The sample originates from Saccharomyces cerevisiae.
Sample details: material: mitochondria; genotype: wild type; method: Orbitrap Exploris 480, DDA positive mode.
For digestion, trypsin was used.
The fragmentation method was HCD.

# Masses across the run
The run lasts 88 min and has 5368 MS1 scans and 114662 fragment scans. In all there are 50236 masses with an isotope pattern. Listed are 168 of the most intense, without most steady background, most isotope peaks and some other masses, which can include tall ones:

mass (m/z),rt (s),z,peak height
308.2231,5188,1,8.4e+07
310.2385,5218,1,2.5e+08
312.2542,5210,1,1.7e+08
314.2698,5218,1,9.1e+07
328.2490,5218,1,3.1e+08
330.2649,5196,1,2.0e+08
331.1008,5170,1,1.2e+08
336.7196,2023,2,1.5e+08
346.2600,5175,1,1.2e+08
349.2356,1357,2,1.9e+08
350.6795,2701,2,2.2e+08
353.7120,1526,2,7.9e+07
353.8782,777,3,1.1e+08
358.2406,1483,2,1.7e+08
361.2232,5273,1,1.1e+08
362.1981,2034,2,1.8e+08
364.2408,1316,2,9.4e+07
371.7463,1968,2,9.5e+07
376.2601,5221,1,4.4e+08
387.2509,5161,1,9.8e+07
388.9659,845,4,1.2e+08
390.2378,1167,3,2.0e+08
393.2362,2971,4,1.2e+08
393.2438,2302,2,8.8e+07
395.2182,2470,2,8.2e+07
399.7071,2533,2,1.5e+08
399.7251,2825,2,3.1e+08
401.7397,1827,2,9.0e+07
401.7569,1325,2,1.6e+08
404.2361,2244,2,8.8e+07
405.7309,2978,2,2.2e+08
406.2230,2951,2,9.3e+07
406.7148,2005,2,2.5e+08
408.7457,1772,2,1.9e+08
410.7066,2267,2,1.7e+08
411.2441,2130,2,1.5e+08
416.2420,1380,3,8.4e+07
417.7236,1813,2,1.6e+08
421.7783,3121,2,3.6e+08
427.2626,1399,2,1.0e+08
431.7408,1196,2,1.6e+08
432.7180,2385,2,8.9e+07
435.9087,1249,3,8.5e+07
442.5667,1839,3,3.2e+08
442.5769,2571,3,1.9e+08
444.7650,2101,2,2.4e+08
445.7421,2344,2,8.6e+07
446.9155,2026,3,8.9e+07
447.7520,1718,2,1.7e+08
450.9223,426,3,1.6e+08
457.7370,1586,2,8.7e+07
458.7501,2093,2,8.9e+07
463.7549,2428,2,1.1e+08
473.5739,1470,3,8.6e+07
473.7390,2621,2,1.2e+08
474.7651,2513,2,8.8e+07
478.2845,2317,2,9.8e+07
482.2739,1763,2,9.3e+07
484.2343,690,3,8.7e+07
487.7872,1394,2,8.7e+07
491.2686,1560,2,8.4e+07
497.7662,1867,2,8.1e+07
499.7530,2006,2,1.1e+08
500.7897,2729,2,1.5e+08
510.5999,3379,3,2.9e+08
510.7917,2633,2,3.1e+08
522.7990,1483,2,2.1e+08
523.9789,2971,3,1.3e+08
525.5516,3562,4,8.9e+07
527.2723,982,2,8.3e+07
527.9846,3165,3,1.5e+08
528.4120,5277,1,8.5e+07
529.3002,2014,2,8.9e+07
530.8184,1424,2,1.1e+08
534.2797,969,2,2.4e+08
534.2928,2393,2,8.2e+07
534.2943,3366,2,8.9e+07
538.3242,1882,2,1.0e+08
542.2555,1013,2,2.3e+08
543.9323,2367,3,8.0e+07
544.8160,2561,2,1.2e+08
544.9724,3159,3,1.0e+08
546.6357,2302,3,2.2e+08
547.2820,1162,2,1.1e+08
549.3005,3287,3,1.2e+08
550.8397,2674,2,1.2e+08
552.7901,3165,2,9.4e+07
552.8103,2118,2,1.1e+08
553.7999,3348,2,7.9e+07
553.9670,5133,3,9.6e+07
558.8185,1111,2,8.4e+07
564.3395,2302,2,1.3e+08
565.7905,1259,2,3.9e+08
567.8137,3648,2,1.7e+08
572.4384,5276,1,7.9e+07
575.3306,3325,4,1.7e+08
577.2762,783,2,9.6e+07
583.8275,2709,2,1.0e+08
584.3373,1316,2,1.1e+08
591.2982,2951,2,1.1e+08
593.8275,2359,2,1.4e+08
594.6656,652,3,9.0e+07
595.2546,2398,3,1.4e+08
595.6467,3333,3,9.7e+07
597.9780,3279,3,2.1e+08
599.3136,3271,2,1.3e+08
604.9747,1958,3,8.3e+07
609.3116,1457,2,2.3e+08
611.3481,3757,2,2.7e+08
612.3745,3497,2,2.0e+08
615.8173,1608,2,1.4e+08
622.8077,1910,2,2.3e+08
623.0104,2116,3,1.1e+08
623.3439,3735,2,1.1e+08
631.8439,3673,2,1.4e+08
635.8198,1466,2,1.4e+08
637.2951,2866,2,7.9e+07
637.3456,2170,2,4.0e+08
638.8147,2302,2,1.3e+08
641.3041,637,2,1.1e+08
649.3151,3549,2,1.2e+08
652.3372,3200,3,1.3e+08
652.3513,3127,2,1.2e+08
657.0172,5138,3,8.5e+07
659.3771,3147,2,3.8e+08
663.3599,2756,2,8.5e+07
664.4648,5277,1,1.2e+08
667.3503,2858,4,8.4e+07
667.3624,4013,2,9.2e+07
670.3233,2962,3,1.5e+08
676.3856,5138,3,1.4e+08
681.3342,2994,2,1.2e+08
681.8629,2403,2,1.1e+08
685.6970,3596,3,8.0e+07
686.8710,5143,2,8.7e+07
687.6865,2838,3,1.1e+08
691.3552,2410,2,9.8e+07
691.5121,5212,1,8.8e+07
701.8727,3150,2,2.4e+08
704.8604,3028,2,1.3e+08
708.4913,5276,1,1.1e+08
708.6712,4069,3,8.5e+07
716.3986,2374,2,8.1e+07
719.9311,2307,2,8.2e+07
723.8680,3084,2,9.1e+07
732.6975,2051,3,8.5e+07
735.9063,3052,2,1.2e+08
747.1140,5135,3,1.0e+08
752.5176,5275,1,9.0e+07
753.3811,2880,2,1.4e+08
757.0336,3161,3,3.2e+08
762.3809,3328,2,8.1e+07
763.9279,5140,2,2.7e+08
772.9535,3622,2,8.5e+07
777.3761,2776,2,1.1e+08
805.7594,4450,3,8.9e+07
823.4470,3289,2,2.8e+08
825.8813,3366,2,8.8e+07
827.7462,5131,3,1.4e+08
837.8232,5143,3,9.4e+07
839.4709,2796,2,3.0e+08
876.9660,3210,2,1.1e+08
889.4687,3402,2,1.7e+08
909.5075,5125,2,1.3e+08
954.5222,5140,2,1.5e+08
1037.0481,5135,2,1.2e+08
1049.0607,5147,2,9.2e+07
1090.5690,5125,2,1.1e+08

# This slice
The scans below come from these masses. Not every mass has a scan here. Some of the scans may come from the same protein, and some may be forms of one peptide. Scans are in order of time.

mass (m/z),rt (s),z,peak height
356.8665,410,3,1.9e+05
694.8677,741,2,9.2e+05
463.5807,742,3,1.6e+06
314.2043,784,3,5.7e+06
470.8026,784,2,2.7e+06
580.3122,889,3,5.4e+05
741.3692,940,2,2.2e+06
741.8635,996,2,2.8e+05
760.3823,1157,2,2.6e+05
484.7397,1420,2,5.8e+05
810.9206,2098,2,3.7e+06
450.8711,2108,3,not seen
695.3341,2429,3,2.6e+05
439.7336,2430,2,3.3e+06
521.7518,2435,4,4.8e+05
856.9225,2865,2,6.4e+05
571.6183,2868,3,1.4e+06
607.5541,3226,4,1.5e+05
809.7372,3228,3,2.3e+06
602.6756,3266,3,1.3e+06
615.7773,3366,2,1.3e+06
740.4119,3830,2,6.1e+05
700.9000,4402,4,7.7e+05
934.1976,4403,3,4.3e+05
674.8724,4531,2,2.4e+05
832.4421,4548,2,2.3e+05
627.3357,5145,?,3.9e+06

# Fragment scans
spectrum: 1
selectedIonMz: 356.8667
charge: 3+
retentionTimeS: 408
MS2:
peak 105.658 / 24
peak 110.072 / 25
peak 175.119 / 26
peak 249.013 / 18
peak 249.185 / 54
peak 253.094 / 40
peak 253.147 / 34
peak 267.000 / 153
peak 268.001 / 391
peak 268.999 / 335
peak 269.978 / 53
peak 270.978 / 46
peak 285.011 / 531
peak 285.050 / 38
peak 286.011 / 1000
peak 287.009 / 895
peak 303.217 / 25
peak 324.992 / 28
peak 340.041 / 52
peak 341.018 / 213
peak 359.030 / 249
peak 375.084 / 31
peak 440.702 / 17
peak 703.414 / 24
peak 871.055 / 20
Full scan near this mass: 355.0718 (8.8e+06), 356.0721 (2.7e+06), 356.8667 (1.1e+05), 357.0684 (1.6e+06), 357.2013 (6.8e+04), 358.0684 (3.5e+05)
Hits:
- DHIESAIKR - probable, 90%
From: Small ribosomal subunit protein mS47 (EHD3, P28817)
Interpreted peaks: y1 at 175.119, y2 at 303.217, y6 at 703.414, b2 at 253.094, imm. H at 110.072

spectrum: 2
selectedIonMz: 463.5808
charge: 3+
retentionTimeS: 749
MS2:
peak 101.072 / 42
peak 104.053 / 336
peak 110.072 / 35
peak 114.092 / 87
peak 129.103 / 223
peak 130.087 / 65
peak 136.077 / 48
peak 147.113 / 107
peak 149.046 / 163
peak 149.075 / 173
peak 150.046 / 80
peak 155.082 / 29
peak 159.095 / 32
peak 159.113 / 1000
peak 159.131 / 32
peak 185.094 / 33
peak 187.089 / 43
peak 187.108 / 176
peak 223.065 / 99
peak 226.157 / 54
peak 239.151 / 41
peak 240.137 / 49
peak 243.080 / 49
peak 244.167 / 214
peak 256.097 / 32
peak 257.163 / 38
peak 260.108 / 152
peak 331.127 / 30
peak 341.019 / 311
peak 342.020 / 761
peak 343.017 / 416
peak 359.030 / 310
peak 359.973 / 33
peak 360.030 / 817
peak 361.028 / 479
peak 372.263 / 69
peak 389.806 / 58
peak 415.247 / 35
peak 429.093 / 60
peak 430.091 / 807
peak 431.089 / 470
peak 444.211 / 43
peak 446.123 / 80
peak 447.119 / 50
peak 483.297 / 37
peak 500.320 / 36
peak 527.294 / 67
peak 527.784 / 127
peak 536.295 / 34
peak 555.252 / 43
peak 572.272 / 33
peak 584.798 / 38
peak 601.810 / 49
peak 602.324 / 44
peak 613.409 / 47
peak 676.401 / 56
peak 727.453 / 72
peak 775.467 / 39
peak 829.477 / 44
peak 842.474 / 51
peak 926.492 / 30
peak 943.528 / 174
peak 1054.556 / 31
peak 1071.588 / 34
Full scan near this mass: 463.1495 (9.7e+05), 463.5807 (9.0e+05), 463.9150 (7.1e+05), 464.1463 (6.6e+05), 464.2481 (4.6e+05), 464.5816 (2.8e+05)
Hits:
- SVMQTDNLQKPK - secure, 99%
From: Mitochondrial glycine transporter YMC1 (YMC1, P32331)
Interpreted peaks: y1 at 147.113, y2 at 244.167, y3 at 372.263, y4 at 500.320, y5 at 613.409, y6 at 727.453, y7 at 842.474, y8 at 943.528, y9 at 1071.588, y9 2+ at 536.295, y10 2+ at 601.810, b2 at 187.108, y1-H2O at 129.103, y1-NH3 at 130.087, y2-H2O at 226.157, y4-NH3 at 483.297, y8-NH3 at 926.492, y9-NH3 at 1054.556, y9-H2O 2+ at 527.294, y9-NH3 2+ at 527.784, a2 at 159.113, internal TDN at 331.127, internal TDNL at 444.211, imm. Q at 101.072, imm. M at 104.053

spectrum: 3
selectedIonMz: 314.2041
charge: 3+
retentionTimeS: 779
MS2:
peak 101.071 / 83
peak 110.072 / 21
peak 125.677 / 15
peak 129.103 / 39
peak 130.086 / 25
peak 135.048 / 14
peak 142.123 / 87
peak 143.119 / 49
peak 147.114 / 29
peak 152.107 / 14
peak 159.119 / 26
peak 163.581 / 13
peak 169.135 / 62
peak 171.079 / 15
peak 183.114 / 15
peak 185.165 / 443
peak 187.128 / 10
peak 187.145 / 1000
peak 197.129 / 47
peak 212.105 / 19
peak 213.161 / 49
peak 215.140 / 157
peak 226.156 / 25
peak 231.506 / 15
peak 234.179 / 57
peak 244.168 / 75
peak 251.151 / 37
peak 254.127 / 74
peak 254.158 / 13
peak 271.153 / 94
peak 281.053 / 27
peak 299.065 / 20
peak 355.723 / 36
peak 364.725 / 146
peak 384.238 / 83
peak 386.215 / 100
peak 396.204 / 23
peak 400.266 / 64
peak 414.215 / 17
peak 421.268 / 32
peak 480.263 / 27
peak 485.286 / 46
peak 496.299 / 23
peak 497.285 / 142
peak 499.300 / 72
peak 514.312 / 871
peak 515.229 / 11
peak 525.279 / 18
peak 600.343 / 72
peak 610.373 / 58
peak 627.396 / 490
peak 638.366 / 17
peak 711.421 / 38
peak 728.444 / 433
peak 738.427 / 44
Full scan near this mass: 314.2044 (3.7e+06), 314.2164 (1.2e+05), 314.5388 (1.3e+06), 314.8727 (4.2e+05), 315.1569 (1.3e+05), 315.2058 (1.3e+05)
Hits:
- VITLNRPK - secure, 99%
From: Small ribosomal subunit protein mS47 (EHD3, P28817)
Interpreted peaks: y1 at 147.114, y2 at 244.168, y3 at 400.266, y4 at 514.312, y5 at 627.396, y6 at 728.444, y6 2+ at 364.725, y7 2+ at 421.268, b2 at 213.161, y1-H2O at 129.103, y1-NH3 at 130.086, y2-H2O at 226.156, y4-H2O at 496.299, y4-NH3 at 497.285, y5-NH3 at 610.373, y6-NH3 at 711.421, y6-H2O 2+ at 355.723, a2 at 185.165, internal IT-CO at 187.145, internal IT-H2O at 197.129, internal IT at 215.140, internal NR at 271.153, internal LNR at 384.238, internal TLNR at 485.286

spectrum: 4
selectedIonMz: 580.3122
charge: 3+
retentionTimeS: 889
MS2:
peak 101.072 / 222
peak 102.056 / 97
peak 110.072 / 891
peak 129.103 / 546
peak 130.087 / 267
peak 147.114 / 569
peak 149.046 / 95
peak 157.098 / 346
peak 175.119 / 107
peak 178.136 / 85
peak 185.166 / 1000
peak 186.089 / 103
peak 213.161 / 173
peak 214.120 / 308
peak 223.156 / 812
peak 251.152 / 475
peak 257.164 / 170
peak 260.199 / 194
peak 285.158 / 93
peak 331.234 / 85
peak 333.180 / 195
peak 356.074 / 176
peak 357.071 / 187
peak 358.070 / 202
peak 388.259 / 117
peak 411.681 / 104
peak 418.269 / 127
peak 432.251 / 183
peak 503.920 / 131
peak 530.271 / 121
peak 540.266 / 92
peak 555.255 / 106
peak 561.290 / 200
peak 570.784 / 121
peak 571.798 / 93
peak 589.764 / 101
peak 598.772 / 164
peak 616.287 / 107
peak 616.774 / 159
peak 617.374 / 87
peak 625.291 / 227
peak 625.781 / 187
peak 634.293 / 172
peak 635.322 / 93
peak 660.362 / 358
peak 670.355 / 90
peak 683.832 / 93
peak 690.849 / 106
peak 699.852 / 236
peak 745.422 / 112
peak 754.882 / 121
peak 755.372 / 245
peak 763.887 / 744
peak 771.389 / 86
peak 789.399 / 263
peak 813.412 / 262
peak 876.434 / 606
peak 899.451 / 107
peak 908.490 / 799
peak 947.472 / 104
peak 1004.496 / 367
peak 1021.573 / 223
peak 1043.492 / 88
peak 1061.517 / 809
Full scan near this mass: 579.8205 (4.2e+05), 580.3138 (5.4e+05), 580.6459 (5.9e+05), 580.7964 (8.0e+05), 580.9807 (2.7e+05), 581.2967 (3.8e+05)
Hits:
- LVQENSRDHIESAIK - secure, 99%
From: Small ribosomal subunit protein mS47 (EHD3, P28817)
Interpreted peaks: y1 at 147.114, y2 at 260.199, y3 at 331.234, y4 at 418.269, y11 2+ at 635.322, y12 2+ at 699.852, y13 2+ at 763.887, y14 2+ at 813.412, b2 at 213.161, b9 2+ at 540.266, y1-H2O at 129.103, y1-NH3 at 130.087, y12-H2O 2+ at 690.849, y13-H2O 2+ at 754.882, y13-NH3 2+ at 755.372, b9-H2O at 1061.517, a2 at 185.166, imm. Q at 101.072, imm. E at 102.056, imm. H at 110.072

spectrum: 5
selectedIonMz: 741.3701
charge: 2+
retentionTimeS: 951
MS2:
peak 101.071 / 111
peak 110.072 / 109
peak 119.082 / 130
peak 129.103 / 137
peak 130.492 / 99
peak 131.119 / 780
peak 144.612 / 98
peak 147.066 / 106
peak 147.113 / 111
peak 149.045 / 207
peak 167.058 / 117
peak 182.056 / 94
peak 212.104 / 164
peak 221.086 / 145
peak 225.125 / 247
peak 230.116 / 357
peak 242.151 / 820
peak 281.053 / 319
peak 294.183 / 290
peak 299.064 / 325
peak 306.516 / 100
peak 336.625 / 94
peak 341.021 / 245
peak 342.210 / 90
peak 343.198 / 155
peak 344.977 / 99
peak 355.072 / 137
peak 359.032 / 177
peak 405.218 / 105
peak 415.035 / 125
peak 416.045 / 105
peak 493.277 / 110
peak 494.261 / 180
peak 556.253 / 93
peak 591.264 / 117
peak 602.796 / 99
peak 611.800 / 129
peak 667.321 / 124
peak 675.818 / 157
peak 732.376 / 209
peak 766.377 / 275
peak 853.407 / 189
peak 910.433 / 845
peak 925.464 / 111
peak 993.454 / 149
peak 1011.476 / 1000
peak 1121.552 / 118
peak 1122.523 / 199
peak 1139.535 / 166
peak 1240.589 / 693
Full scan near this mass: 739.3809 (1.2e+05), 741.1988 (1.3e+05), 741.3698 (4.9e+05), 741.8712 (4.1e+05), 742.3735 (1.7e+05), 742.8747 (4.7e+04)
Hits:
- LQTQTGSGTNAEFK - secure, 99%
From: Mitochondrial glycine transporter YMC1 (YMC1, P32331)
Interpreted peaks: y1 at 147.113, y2 at 294.183, y4 at 494.261, y7 at 766.377, y8 at 853.407, y9 at 910.433, y10 at 1011.476, y11 at 1139.535, y12 at 1240.589, b2 at 242.151, b3 at 343.198, y1-H2O at 129.103, y3-H2O at 405.218, y10-H2O at 993.454, y11-NH3 at 1122.523, y13-H2O 2+ at 675.818, b2-NH3 at 225.125, internal QT-H2O at 212.104, internal QT at 230.116, imm. Q at 101.071

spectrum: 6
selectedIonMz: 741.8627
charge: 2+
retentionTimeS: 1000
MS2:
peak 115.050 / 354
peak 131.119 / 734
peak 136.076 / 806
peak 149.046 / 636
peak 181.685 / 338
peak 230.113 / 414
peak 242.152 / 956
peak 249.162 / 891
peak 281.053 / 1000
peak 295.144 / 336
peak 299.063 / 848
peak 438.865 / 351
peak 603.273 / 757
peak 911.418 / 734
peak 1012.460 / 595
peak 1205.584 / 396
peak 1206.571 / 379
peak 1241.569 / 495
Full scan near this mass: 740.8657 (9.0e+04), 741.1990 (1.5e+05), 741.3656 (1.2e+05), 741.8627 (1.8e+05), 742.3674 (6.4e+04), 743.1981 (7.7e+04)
Hits:
- LQTQTGSGTN[Deamidated]AEFK - uncertain, 50%
- something else - uncertain, 50%
From: Mitochondrial glycine transporter YMC1 (YMC1, P32331), if the peptide is right
Interpreted peaks: y9 at 911.418, y10 at 1012.460, y12 at 1241.569, b2 at 242.152

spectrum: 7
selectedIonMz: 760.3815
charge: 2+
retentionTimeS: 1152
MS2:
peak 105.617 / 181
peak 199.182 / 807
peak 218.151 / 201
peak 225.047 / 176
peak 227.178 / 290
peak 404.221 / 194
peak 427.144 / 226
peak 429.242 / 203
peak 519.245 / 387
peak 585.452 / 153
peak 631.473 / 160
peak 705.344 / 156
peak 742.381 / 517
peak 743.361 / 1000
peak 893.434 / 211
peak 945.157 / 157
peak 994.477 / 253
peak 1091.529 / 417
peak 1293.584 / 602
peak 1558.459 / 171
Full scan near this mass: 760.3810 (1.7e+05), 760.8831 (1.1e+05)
Hits:
- IIDSPTSTSVN[Deamidated]GEAK - secure, 98%
From: ATPase expression protein 3 (AEP3, Q12089)
Interpreted peaks: y2 at 218.151, y4 at 404.221, y5 at 519.245, y7 at 705.344, y9 at 893.434, y10 at 994.477, y11 at 1091.529, y13 at 1293.584, b2 at 227.178, b4 at 429.242, a2 at 199.182

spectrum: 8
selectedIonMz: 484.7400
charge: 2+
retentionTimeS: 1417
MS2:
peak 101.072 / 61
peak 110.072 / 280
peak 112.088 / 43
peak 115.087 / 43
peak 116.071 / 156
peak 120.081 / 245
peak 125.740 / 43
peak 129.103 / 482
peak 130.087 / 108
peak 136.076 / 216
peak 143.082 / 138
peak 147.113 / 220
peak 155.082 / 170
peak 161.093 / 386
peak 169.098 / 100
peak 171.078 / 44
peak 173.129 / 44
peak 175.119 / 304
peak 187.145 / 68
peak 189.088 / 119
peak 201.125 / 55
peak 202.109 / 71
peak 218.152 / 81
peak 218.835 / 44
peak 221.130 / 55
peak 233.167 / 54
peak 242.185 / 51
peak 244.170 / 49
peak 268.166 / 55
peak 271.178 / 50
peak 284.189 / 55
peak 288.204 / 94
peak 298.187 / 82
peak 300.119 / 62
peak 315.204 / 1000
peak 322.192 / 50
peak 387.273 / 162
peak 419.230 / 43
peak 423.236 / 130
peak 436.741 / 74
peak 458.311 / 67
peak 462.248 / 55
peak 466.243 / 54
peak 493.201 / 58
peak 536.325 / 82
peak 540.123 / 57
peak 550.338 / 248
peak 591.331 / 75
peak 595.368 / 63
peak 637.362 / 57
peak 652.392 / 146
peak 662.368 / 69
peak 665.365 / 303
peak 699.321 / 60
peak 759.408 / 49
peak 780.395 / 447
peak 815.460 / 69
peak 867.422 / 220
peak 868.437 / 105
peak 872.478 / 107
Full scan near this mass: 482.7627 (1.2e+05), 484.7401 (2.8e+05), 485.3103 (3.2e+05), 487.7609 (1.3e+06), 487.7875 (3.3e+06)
Hits:
- TSDDYVLR - secure, 99%
From: Small ribosomal subunit protein eS1A (RPS1A, P33442) (or a close relative)
Interpreted peaks: y1 at 175.119, y2 at 288.204, y3 at 387.273, y4 at 550.338, y5 at 665.365, y6 at 780.395, y7 at 867.422, b2 at 189.088, y2-NH3 at 271.178, b2-H2O at 171.078, a2 at 161.093, imm. R-NH3 at 112.088, imm. Y at 136.076

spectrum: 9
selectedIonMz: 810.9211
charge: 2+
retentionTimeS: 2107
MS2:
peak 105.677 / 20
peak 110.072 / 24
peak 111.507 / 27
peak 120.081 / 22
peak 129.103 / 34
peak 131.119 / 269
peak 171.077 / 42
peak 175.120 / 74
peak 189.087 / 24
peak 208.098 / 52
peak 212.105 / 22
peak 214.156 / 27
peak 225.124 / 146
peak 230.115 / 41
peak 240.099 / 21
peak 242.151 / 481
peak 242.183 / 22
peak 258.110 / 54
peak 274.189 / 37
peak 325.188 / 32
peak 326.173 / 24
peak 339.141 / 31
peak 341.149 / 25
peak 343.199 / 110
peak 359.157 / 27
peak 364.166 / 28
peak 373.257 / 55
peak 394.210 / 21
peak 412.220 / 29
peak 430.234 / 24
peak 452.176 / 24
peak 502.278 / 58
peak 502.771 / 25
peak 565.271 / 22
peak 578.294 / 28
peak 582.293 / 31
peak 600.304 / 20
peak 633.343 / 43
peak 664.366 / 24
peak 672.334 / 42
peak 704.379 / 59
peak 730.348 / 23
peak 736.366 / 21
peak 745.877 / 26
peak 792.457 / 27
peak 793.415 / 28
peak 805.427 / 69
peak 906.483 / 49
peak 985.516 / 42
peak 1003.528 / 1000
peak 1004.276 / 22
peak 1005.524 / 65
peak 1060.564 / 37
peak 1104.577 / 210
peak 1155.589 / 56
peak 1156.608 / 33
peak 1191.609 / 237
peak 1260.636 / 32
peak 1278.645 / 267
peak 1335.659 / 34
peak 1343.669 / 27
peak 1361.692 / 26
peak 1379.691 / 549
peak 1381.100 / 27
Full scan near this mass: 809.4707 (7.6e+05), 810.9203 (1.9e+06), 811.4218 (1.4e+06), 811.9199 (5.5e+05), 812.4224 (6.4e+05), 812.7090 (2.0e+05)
Hits:
- LQTSSTPTTAMEVVR - secure, 99%
From: Mitochondrial glycine transporter YMC1 (YMC1, P32331)
Interpreted peaks: y1 at 175.120, y2 at 274.189, y3 at 373.257, y5 at 633.343, y6 at 704.379, y7 at 805.427, y8 at 906.483, y9 at 1003.528, y10 at 1104.577, y11 at 1191.609, y12 at 1278.645, y13 at 1379.691, b2 at 242.151, b3 at 343.199, b4 at 430.234, y7-H2O 2+ at 394.210, y9-H2O at 985.516, y12-H2O at 1260.636, b2-NH3 at 225.124, b3-H2O at 325.188, b3-NH3 at 326.173, b4-H2O at 412.220, b6-H2O at 600.304, a2 at 214.156, internal TS-H2O at 171.077, internal TS at 189.087, internal QT-H2O at 212.105, internal QT at 230.115

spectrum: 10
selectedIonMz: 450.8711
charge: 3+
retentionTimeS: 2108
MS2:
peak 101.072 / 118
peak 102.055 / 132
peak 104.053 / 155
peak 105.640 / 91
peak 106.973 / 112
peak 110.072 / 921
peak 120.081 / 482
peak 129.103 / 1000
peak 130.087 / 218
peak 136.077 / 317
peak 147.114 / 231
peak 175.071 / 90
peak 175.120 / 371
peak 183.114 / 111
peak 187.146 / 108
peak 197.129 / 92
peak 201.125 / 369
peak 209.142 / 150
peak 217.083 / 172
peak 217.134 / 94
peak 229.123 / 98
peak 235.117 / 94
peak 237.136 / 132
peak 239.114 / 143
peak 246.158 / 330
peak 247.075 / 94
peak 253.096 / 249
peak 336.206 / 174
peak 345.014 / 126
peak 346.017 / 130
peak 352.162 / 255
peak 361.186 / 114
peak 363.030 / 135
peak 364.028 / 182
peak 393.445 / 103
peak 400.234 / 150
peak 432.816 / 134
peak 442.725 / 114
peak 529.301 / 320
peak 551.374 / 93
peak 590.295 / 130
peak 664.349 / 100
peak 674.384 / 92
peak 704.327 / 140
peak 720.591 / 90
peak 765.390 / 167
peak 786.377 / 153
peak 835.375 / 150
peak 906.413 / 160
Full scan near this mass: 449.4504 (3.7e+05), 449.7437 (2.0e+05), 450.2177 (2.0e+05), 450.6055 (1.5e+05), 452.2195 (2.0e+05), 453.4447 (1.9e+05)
Hits:
- LDSEAMNHFMR - secure, 99%
From: ATPase expression protein 3 (AEP3, Q12089)
Interpreted peaks: y1 at 175.120, y4 at 590.295, y5 at 704.327, y6 at 835.375, y7 at 906.413, b2 at 229.123, a2 at 201.125, imm. E at 102.055, imm. M at 104.053, imm. H at 110.072, imm. F at 120.081

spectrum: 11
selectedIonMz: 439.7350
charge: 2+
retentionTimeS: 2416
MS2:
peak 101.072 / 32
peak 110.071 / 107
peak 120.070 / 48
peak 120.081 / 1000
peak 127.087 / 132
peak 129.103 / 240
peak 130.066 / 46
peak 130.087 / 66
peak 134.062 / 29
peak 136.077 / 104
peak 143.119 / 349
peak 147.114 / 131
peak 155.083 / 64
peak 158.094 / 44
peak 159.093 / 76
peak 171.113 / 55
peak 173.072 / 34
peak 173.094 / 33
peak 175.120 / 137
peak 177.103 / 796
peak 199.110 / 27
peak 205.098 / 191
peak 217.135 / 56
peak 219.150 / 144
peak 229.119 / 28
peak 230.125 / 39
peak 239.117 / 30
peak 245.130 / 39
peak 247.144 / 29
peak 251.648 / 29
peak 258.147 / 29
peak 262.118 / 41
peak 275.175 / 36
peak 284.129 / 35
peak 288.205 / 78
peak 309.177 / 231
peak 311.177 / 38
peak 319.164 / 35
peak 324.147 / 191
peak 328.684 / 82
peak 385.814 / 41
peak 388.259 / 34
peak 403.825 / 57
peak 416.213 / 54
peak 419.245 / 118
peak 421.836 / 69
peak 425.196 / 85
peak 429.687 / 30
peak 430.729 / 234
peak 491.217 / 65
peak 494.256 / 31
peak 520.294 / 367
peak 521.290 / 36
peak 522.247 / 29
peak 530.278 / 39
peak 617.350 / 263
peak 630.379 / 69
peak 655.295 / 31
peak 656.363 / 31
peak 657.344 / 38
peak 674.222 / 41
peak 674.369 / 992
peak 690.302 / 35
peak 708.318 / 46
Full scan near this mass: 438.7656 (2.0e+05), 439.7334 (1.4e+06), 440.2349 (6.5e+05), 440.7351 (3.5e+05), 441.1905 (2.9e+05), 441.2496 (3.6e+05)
Hits:
- GFGPTMLR - secure, 99%
From: Mitochondrial glycine transporter YMC1 (YMC1, P32331)
Interpreted peaks: y1 at 175.120, y2 at 288.205, y3 at 419.245, y4 at 520.294, y5 at 617.350, y5 2+ at 309.177, y6 at 674.369, b2 at 205.098, b3 at 262.118, y1-NH3 at 158.094, y4-H2O 2+ at 251.648, y6-H2O at 656.363, y6-NH3 at 657.344, y6-H2O 2+ at 328.684, a2 at 177.103, precursor-H2O 2+ at 430.729, internal GP-CO at 127.087, internal GP at 155.083, internal PT-CO at 171.113, internal PT at 199.110, imm. F at 120.081

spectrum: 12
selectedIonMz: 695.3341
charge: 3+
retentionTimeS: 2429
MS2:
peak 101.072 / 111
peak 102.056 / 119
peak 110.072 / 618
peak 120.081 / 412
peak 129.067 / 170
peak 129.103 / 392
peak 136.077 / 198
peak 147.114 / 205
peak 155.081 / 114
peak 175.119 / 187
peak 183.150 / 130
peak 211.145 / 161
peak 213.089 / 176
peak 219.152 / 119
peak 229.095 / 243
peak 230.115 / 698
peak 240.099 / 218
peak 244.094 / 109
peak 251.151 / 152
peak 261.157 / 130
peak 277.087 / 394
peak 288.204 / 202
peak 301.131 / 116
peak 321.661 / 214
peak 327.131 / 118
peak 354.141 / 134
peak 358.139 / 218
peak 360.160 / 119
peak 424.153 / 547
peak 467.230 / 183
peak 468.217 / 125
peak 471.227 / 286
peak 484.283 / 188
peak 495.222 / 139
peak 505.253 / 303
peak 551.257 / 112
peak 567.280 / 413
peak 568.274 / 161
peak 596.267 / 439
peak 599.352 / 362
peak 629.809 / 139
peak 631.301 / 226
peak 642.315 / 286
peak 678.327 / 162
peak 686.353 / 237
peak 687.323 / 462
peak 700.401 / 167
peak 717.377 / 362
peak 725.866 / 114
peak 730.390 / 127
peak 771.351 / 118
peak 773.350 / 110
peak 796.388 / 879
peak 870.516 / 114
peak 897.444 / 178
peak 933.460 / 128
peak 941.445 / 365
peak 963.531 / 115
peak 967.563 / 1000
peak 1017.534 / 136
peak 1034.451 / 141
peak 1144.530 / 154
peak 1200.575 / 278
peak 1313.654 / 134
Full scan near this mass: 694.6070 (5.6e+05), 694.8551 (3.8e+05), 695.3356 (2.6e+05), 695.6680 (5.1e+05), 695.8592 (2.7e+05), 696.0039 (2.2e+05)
Hits:
- NNEIYHISATPAMHWSGR - secure, 99%
From: N-acyl-phosphatidylethanolamine-hydrolyzing phospholipase D, mitochondrial (FMP30, Q02883)
Interpreted peaks: y1 at 175.119, y4 at 505.253, y5 at 642.315, y5 2+ at 321.661, y6 at 773.350, y8 at 941.445, y11 at 1200.575, y12 at 1313.654, y13 2+ at 725.866, b2 at 229.095, b3 at 358.139, b4 at 471.227, b6 at 771.351, imm. E at 102.056, imm. H at 110.072, imm. Y at 136.077
Likely co-fragmented peptide: M[Oxidation]EFPGLTPVQQK/2 at m/z 695.86, with y1 at 147.114, b2 at 277.087, b3 at 424.153, y5 at 599.352, y6 at 700.401, y8 at 870.516, y9 at 967.563

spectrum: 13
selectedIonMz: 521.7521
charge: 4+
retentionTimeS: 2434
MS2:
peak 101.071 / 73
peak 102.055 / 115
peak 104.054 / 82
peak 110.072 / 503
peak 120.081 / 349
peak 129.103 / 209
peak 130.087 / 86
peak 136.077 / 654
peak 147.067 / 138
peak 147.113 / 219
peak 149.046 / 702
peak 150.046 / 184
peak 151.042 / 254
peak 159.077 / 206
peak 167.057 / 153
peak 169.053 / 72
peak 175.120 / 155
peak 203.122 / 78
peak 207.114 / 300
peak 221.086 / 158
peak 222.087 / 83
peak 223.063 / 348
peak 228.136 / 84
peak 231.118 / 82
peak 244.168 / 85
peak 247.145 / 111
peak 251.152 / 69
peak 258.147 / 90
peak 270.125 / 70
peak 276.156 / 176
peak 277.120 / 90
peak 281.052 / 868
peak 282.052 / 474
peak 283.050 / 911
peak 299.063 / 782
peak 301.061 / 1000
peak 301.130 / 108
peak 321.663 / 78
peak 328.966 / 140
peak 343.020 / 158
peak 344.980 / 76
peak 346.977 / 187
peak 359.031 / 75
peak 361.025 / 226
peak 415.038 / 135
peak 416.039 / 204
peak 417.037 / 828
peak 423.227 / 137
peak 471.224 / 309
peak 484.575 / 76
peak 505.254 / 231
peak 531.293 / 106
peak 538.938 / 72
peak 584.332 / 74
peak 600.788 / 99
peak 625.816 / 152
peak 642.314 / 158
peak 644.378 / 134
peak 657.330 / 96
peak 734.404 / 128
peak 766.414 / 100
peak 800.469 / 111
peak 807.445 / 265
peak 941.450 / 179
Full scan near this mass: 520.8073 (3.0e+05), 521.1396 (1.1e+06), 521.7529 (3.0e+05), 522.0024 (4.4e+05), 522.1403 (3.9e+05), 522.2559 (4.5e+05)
Same neutral mass as scan 12, at another charge and at about the same time. Recurring here: that scan's b4, y1, y4, y5, y5 2+ and y8.
Hits:
- NNEIYHISATPAMHWSGR - probable, 90%
From: N-acyl-phosphatidylethanolamine-hydrolyzing phospholipase D, mitochondrial (FMP30, Q02883)
Interpreted peaks: y1 at 175.120, y4 at 505.254, y5 at 642.314, y5 2+ at 321.663, y8 at 941.450, y11 2+ at 600.788, y12 2+ at 657.330, b4 at 471.224, imm. E at 102.055, imm. M at 104.054, imm. H at 110.072, imm. Y at 136.077

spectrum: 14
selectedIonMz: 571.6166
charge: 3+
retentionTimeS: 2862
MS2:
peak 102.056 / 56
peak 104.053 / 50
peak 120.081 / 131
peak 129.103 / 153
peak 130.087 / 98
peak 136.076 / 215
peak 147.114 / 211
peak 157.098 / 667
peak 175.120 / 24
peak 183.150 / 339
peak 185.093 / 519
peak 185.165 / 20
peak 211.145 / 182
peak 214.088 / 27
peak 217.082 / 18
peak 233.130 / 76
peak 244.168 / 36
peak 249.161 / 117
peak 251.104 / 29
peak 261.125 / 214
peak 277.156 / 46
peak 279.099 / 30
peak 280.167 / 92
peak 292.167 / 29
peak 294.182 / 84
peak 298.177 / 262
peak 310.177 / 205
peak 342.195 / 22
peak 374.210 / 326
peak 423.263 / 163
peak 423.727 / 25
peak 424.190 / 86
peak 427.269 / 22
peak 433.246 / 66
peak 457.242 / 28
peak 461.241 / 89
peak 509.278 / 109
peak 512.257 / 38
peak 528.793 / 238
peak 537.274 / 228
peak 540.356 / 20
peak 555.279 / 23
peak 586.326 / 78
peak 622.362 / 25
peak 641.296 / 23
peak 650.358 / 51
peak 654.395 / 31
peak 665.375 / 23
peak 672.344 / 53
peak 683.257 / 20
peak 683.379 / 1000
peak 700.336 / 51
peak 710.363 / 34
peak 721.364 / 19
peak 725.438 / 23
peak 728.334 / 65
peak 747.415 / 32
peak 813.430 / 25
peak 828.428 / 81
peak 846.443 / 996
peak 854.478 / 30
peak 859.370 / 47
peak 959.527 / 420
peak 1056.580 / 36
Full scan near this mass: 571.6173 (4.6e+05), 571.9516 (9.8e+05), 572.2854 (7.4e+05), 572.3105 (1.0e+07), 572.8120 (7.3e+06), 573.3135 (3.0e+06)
Hits:
- KLNALNAEMSESMFK - probable, 90%
From: Small ribosomal subunit protein mS47 (EHD3, P28817)
Interpreted peaks: y1 at 147.114, y2 at 294.182, y4 at 512.257, y5 at 641.296, y6 at 728.334, y7 at 859.370, b4 at 427.269, b5 at 540.356, b6 at 654.395, b7 at 725.438, b8 at 854.478, y1-H2O at 129.103, y1-NH3 at 130.087, y2-NH3 at 277.156, imm. E at 102.056, imm. M at 104.053, imm. F at 120.081

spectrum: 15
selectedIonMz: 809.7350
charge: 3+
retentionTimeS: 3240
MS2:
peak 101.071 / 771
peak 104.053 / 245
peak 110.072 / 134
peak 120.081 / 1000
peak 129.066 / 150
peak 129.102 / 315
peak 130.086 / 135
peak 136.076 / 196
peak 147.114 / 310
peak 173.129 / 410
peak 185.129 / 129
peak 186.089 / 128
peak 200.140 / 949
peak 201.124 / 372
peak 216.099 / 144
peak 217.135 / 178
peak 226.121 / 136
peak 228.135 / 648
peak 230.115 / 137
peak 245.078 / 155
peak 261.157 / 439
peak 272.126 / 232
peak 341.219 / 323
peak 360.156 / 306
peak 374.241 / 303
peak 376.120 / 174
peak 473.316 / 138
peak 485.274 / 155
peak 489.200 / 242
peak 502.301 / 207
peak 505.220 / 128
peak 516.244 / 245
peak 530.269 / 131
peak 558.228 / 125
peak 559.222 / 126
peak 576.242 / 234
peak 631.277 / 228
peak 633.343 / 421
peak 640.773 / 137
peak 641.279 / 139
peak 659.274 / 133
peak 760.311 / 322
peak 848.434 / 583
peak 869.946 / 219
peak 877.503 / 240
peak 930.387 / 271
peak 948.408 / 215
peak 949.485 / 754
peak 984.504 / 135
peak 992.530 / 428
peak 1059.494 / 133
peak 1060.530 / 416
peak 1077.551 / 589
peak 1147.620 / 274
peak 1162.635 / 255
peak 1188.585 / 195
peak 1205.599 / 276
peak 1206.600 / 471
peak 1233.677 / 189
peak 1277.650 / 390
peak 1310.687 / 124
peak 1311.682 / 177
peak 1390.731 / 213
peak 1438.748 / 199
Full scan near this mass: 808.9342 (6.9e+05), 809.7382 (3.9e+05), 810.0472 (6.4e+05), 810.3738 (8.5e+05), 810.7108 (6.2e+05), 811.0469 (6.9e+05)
Hits:
- SLMEDIGGSVGAYSSSQGVEGIRK - probable, 90%
From: Alanine aminotransferase, mitochondrial (ALT1, P52893)
Interpreted peaks: y1 at 147.114, y4 at 473.316, y11 at 1147.620, y12 at 1310.687, y14 at 1438.748, y18 2+ at 869.946, b2 at 201.124, b5 at 576.242, y1-H2O at 129.102, y1-NH3 at 130.086, y3-NH3 2+ at 200.140, b5-H2O at 558.228, a2 at 173.129, internal IGG at 228.135, internal SSQG at 360.156, internal MED at 376.120, imm. Q at 101.071, imm. M at 104.053, imm. Y at 136.076, y12 isotope at 1311.682

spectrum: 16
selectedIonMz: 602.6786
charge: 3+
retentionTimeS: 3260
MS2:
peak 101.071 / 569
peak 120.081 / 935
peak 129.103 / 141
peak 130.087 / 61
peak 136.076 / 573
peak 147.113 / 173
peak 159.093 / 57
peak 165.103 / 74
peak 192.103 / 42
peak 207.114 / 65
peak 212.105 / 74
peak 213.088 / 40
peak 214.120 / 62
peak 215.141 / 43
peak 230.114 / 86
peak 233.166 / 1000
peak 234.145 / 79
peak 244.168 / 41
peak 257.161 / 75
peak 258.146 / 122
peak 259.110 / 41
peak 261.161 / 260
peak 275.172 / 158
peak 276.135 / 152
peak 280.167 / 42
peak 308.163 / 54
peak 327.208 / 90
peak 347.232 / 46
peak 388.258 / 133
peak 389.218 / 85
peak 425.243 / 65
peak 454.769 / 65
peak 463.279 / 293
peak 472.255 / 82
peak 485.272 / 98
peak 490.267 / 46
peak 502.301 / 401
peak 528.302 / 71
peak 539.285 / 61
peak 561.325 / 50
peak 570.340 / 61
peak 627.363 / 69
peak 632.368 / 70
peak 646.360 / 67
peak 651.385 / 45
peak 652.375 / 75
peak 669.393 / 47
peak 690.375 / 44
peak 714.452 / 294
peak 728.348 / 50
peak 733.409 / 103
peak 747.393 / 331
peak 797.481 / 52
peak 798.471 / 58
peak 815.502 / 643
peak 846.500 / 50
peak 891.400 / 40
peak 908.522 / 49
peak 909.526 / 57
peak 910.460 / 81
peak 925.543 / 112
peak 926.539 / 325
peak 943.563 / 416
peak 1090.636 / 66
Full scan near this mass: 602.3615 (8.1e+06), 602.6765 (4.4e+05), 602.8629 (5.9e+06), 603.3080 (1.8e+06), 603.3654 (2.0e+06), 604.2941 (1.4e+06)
Hits:
- KEQLFVSQLTSITSPK - favoured, 65%
- something else - outside chance, 35%
From: Small ribosomal subunit protein mS47 (EHD3, P28817), if the peptide is right
Interpreted peaks: y1 at 147.113, y2 at 244.168, y6 at 632.368, y7 at 733.409, y8 at 846.500, b2 at 258.146, b5 at 646.360, y1-H2O at 129.103, y1-NH3 at 130.087, y5-NH3 at 528.302, b8-NH3 2+ at 472.255, imm. Q at 101.071, imm. F at 120.081

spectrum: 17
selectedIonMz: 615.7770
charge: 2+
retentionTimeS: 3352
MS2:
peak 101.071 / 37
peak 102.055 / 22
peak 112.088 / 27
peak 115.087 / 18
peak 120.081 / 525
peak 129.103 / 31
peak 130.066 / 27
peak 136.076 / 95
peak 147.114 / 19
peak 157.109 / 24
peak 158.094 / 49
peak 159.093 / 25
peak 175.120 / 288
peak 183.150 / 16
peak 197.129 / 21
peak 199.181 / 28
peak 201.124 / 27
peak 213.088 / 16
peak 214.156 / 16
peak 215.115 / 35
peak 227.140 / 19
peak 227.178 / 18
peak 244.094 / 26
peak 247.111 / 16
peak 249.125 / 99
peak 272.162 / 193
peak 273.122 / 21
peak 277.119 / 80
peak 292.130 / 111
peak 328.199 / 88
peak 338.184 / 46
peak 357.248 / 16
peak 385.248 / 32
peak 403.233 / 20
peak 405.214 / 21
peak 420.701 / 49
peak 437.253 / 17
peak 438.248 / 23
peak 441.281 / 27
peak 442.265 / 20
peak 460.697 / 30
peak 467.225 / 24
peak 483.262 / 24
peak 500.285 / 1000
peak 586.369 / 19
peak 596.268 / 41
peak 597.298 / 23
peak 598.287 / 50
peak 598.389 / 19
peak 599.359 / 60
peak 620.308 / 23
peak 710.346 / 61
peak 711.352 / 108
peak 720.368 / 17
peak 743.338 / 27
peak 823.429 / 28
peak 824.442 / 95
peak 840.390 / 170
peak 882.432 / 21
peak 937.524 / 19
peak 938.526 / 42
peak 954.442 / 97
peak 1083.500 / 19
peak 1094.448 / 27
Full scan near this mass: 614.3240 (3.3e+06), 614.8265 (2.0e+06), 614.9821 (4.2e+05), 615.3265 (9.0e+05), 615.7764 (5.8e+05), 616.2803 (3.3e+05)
Hits:
- FENPFEEYR - secure, 99%
From: N-acyl-phosphatidylethanolamine-hydrolyzing phospholipase D, mitochondrial (FMP30, Q02883)
Interpreted peaks: y1 at 175.120, y2 at 338.184, y3 at 467.225, y4 at 596.268, y5 at 743.338, y6 at 840.390, y6 2+ at 420.701, y7 at 954.442, b2 at 277.119, y1-H2O at 157.109, y1-NH3 at 158.094, a2 at 249.125, imm. E at 102.055, imm. R-NH3 at 112.088, imm. F at 120.081, imm. Y at 136.076
Likely co-fragmented peptide: SGFLISADVYR/2 at m/z 614.32, with b3 at 292.130, b4 at 405.214, y3 at 437.253, y6 at 710.346, y7 at 823.429

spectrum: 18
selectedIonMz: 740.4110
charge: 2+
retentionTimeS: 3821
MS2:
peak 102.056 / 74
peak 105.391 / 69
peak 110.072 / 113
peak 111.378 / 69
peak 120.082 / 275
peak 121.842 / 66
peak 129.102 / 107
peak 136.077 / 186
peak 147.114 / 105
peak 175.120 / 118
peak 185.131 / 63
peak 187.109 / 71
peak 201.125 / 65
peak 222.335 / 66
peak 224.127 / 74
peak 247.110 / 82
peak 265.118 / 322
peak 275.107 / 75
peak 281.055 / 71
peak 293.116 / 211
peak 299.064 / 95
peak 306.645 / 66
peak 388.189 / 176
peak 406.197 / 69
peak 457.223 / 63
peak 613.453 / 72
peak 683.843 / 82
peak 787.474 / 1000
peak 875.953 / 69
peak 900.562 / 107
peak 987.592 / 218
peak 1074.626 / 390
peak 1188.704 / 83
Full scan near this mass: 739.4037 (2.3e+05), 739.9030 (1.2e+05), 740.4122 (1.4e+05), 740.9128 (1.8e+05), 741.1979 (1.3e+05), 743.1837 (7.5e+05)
Hits:
- EYLSSLPTLTLSR - secure, 99%
From: ATPase expression protein 3 (AEP3, Q12089)
Interpreted peaks: y1 at 175.120, y7 at 787.474, y8 at 900.562, y9 at 987.592, y10 at 1074.626, b2 at 293.116, b3 at 406.197, b2-H2O at 275.107, b3-H2O at 388.189, a1 at 102.056, a2 at 265.118, internal LS at 201.125, imm. Y at 136.077

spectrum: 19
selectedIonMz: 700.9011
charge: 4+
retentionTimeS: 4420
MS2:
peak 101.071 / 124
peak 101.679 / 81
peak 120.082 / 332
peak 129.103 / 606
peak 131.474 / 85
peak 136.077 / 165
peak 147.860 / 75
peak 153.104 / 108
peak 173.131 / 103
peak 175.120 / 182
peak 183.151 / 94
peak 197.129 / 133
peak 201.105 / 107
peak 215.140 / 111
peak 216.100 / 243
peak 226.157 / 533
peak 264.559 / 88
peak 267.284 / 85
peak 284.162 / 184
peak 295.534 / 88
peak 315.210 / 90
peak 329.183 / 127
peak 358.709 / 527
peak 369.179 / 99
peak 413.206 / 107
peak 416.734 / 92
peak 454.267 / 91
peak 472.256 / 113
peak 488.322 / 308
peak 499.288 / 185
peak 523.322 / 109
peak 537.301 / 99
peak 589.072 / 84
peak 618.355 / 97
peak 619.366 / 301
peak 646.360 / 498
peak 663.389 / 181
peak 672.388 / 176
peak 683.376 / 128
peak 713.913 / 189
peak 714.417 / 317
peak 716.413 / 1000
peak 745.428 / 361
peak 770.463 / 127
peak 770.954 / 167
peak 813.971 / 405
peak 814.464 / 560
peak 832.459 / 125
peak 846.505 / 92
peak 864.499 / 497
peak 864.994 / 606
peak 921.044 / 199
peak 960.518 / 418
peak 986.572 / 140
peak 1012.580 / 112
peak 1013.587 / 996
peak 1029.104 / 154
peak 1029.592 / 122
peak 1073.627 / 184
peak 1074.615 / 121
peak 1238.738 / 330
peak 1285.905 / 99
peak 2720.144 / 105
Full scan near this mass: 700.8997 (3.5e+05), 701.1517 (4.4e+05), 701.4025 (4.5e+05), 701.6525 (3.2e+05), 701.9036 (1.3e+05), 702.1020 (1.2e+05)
Hits:
- KEQLFVSQLTSITSPKPSLPMSLLR - secure, 99%
From: Small ribosomal subunit protein mS47 (EHD3, P28817)
Interpreted peaks: y1 at 175.120, y4 at 488.322, y5 at 619.366, y6 at 716.413, y6 2+ at 358.709, y9 at 1013.587, y11 at 1238.738, y12 2+ at 663.389, y13 2+ at 713.913, y14 2+ at 770.463, y15 2+ at 813.971, y16 2+ at 864.499, y17 2+ at 921.044, b4 at 499.288, b5 at 646.360, b6 at 745.428, b7 at 832.459, b7 2+ at 416.734, b8 at 960.518, b9 2+ at 537.301, b3-NH3 at 369.179, b8-NH3 2+ at 472.256, internal LT-H2O at 197.129, internal LT at 215.140, internal SQ at 216.100, internal PK at 226.157, internal SQL at 329.183, imm. Q at 101.071, imm. F at 120.082, y13 2+ isotope at 714.417, y16 2+ isotope at 864.994

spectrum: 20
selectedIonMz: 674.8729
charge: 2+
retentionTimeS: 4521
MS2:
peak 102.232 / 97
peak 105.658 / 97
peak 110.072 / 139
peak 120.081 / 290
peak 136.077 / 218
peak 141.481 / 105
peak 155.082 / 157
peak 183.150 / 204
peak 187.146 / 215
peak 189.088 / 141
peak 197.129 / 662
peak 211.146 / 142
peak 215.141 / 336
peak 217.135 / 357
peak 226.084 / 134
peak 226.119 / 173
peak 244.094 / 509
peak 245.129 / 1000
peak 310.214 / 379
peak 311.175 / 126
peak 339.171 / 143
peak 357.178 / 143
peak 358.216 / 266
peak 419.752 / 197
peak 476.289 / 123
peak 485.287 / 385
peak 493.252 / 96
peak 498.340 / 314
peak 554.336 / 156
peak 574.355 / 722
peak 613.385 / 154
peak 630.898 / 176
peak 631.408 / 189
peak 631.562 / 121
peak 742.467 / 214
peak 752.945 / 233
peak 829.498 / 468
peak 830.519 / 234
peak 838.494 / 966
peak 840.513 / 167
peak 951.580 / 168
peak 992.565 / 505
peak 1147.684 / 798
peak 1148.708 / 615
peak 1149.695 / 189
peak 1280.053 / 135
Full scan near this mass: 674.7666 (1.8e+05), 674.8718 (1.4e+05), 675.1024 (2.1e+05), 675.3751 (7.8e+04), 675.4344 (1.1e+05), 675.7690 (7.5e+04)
Hits:
- ENIYSLMPIIR - secure, 99%
From: Uncharacterized protein YDR514C (YDR514C, Q04408)
Interpreted peaks: y4 at 498.340, y6 at 742.467, y7 at 829.498, y8 at 992.565, b2 at 244.094, b3 at 357.178, b2-H2O at 226.084, b3-H2O at 339.171, imm. Y at 136.077

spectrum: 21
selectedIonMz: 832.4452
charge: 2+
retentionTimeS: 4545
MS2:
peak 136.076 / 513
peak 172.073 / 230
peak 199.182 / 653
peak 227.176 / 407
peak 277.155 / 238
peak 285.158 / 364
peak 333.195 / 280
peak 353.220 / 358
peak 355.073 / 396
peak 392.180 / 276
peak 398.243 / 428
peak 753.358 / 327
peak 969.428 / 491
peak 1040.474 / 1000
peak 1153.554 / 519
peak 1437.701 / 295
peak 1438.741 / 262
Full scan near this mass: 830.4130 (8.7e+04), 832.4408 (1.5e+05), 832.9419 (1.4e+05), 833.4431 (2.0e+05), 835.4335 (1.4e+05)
Hits:
- LLGNLIASEGEFSWK - secure, 99%
From: ATPase expression protein 3 (AEP3, Q12089)
Interpreted peaks: y2 at 333.195, y6 at 753.358, y8 at 969.428, y9 at 1040.474, y10 at 1153.554, y13 at 1437.701, b2 at 227.176, b4 at 398.243, a2 at 199.182, internal GN at 172.073, internal LGN at 285.158

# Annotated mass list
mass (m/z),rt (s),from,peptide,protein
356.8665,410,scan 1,DHIESAIKR,EHD3
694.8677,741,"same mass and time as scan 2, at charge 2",SVMQTDNLQKPK,YMC1
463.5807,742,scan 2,SVMQTDNLQKPK,YMC1
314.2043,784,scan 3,VITLNRPK,EHD3
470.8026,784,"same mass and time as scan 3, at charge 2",VITLNRPK,EHD3
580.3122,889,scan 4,LVQENSRDHIESAIK,EHD3
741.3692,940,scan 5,LQTQTGSGTNAEFK,YMC1
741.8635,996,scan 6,LQTQTGSGTN[Deamidated]AEFK (only a guess),"YMC1, if the peptide is right"
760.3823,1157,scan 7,IIDSPTSTSVN[Deamidated]GEAK,AEP3
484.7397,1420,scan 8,TSDDYVLR,RPS1A (or a close relative)
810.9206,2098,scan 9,LQTSSTPTTAMEVVR,YMC1
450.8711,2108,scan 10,LDSEAMNHFMR,AEP3
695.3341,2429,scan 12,NNEIYHISATPAMHWSGR,FMP30
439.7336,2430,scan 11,GFGPTMLR,YMC1
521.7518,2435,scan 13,NNEIYHISATPAMHWSGR,FMP30
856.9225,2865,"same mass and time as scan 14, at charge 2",KLNALNAEMSESMFK,EHD3
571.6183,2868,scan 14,KLNALNAEMSESMFK,EHD3
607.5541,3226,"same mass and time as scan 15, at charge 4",SLMEDIGGSVGAYSSSQGVEGIRK,ALT1
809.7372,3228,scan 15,SLMEDIGGSVGAYSSSQGVEGIRK,ALT1
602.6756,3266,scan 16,KEQLFVSQLTSITSPK (uncertain),"EHD3, if the peptide is right"
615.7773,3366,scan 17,FENPFEEYR,FMP30
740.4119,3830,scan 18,EYLSSLPTLTLSR,AEP3
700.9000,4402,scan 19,KEQLFVSQLTSITSPKPSLPMSLLR,EHD3
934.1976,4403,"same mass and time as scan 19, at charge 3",KEQLFVSQLTSITSPKPSLPMSLLR,EHD3
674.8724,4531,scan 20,ENIYSLMPIIR,YDR514C
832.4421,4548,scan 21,LLGNLIASEGEFSWK,AEP3
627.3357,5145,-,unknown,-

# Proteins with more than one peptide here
- Scans 1, 3, 4, 14 and 19: 5 peptides of Small ribosomal subunit protein mS47 (EHD3, P28817). These scans cover residues 49-71, 338-353 and 392-416 of its 500 residues. Scan 16 may belong here too.
- Scans 2, 5, 9 and 11: 4 peptides of Mitochondrial glycine transporter YMC1 (YMC1, P32331). These scans cover residues 53-67, 148-161, 245-256 and 280-287 of its 307 residues. Scan 6 may belong here too.
- Scans 7, 10, 18 and 21: 4 peptides of ATPase expression protein 3 (AEP3, Q12089). These scans cover residues 47-61, 77-89, 396-406 and 503-517 of its 606 residues.
- Scans 12, 13 and 17: 2 peptides of N-acyl-phosphatidylethanolamine-hydrolyzing phospholipase D, mitochondrial (FMP30, Q02883). These scans cover residues 116-124 and 319-336 of its 468 residues.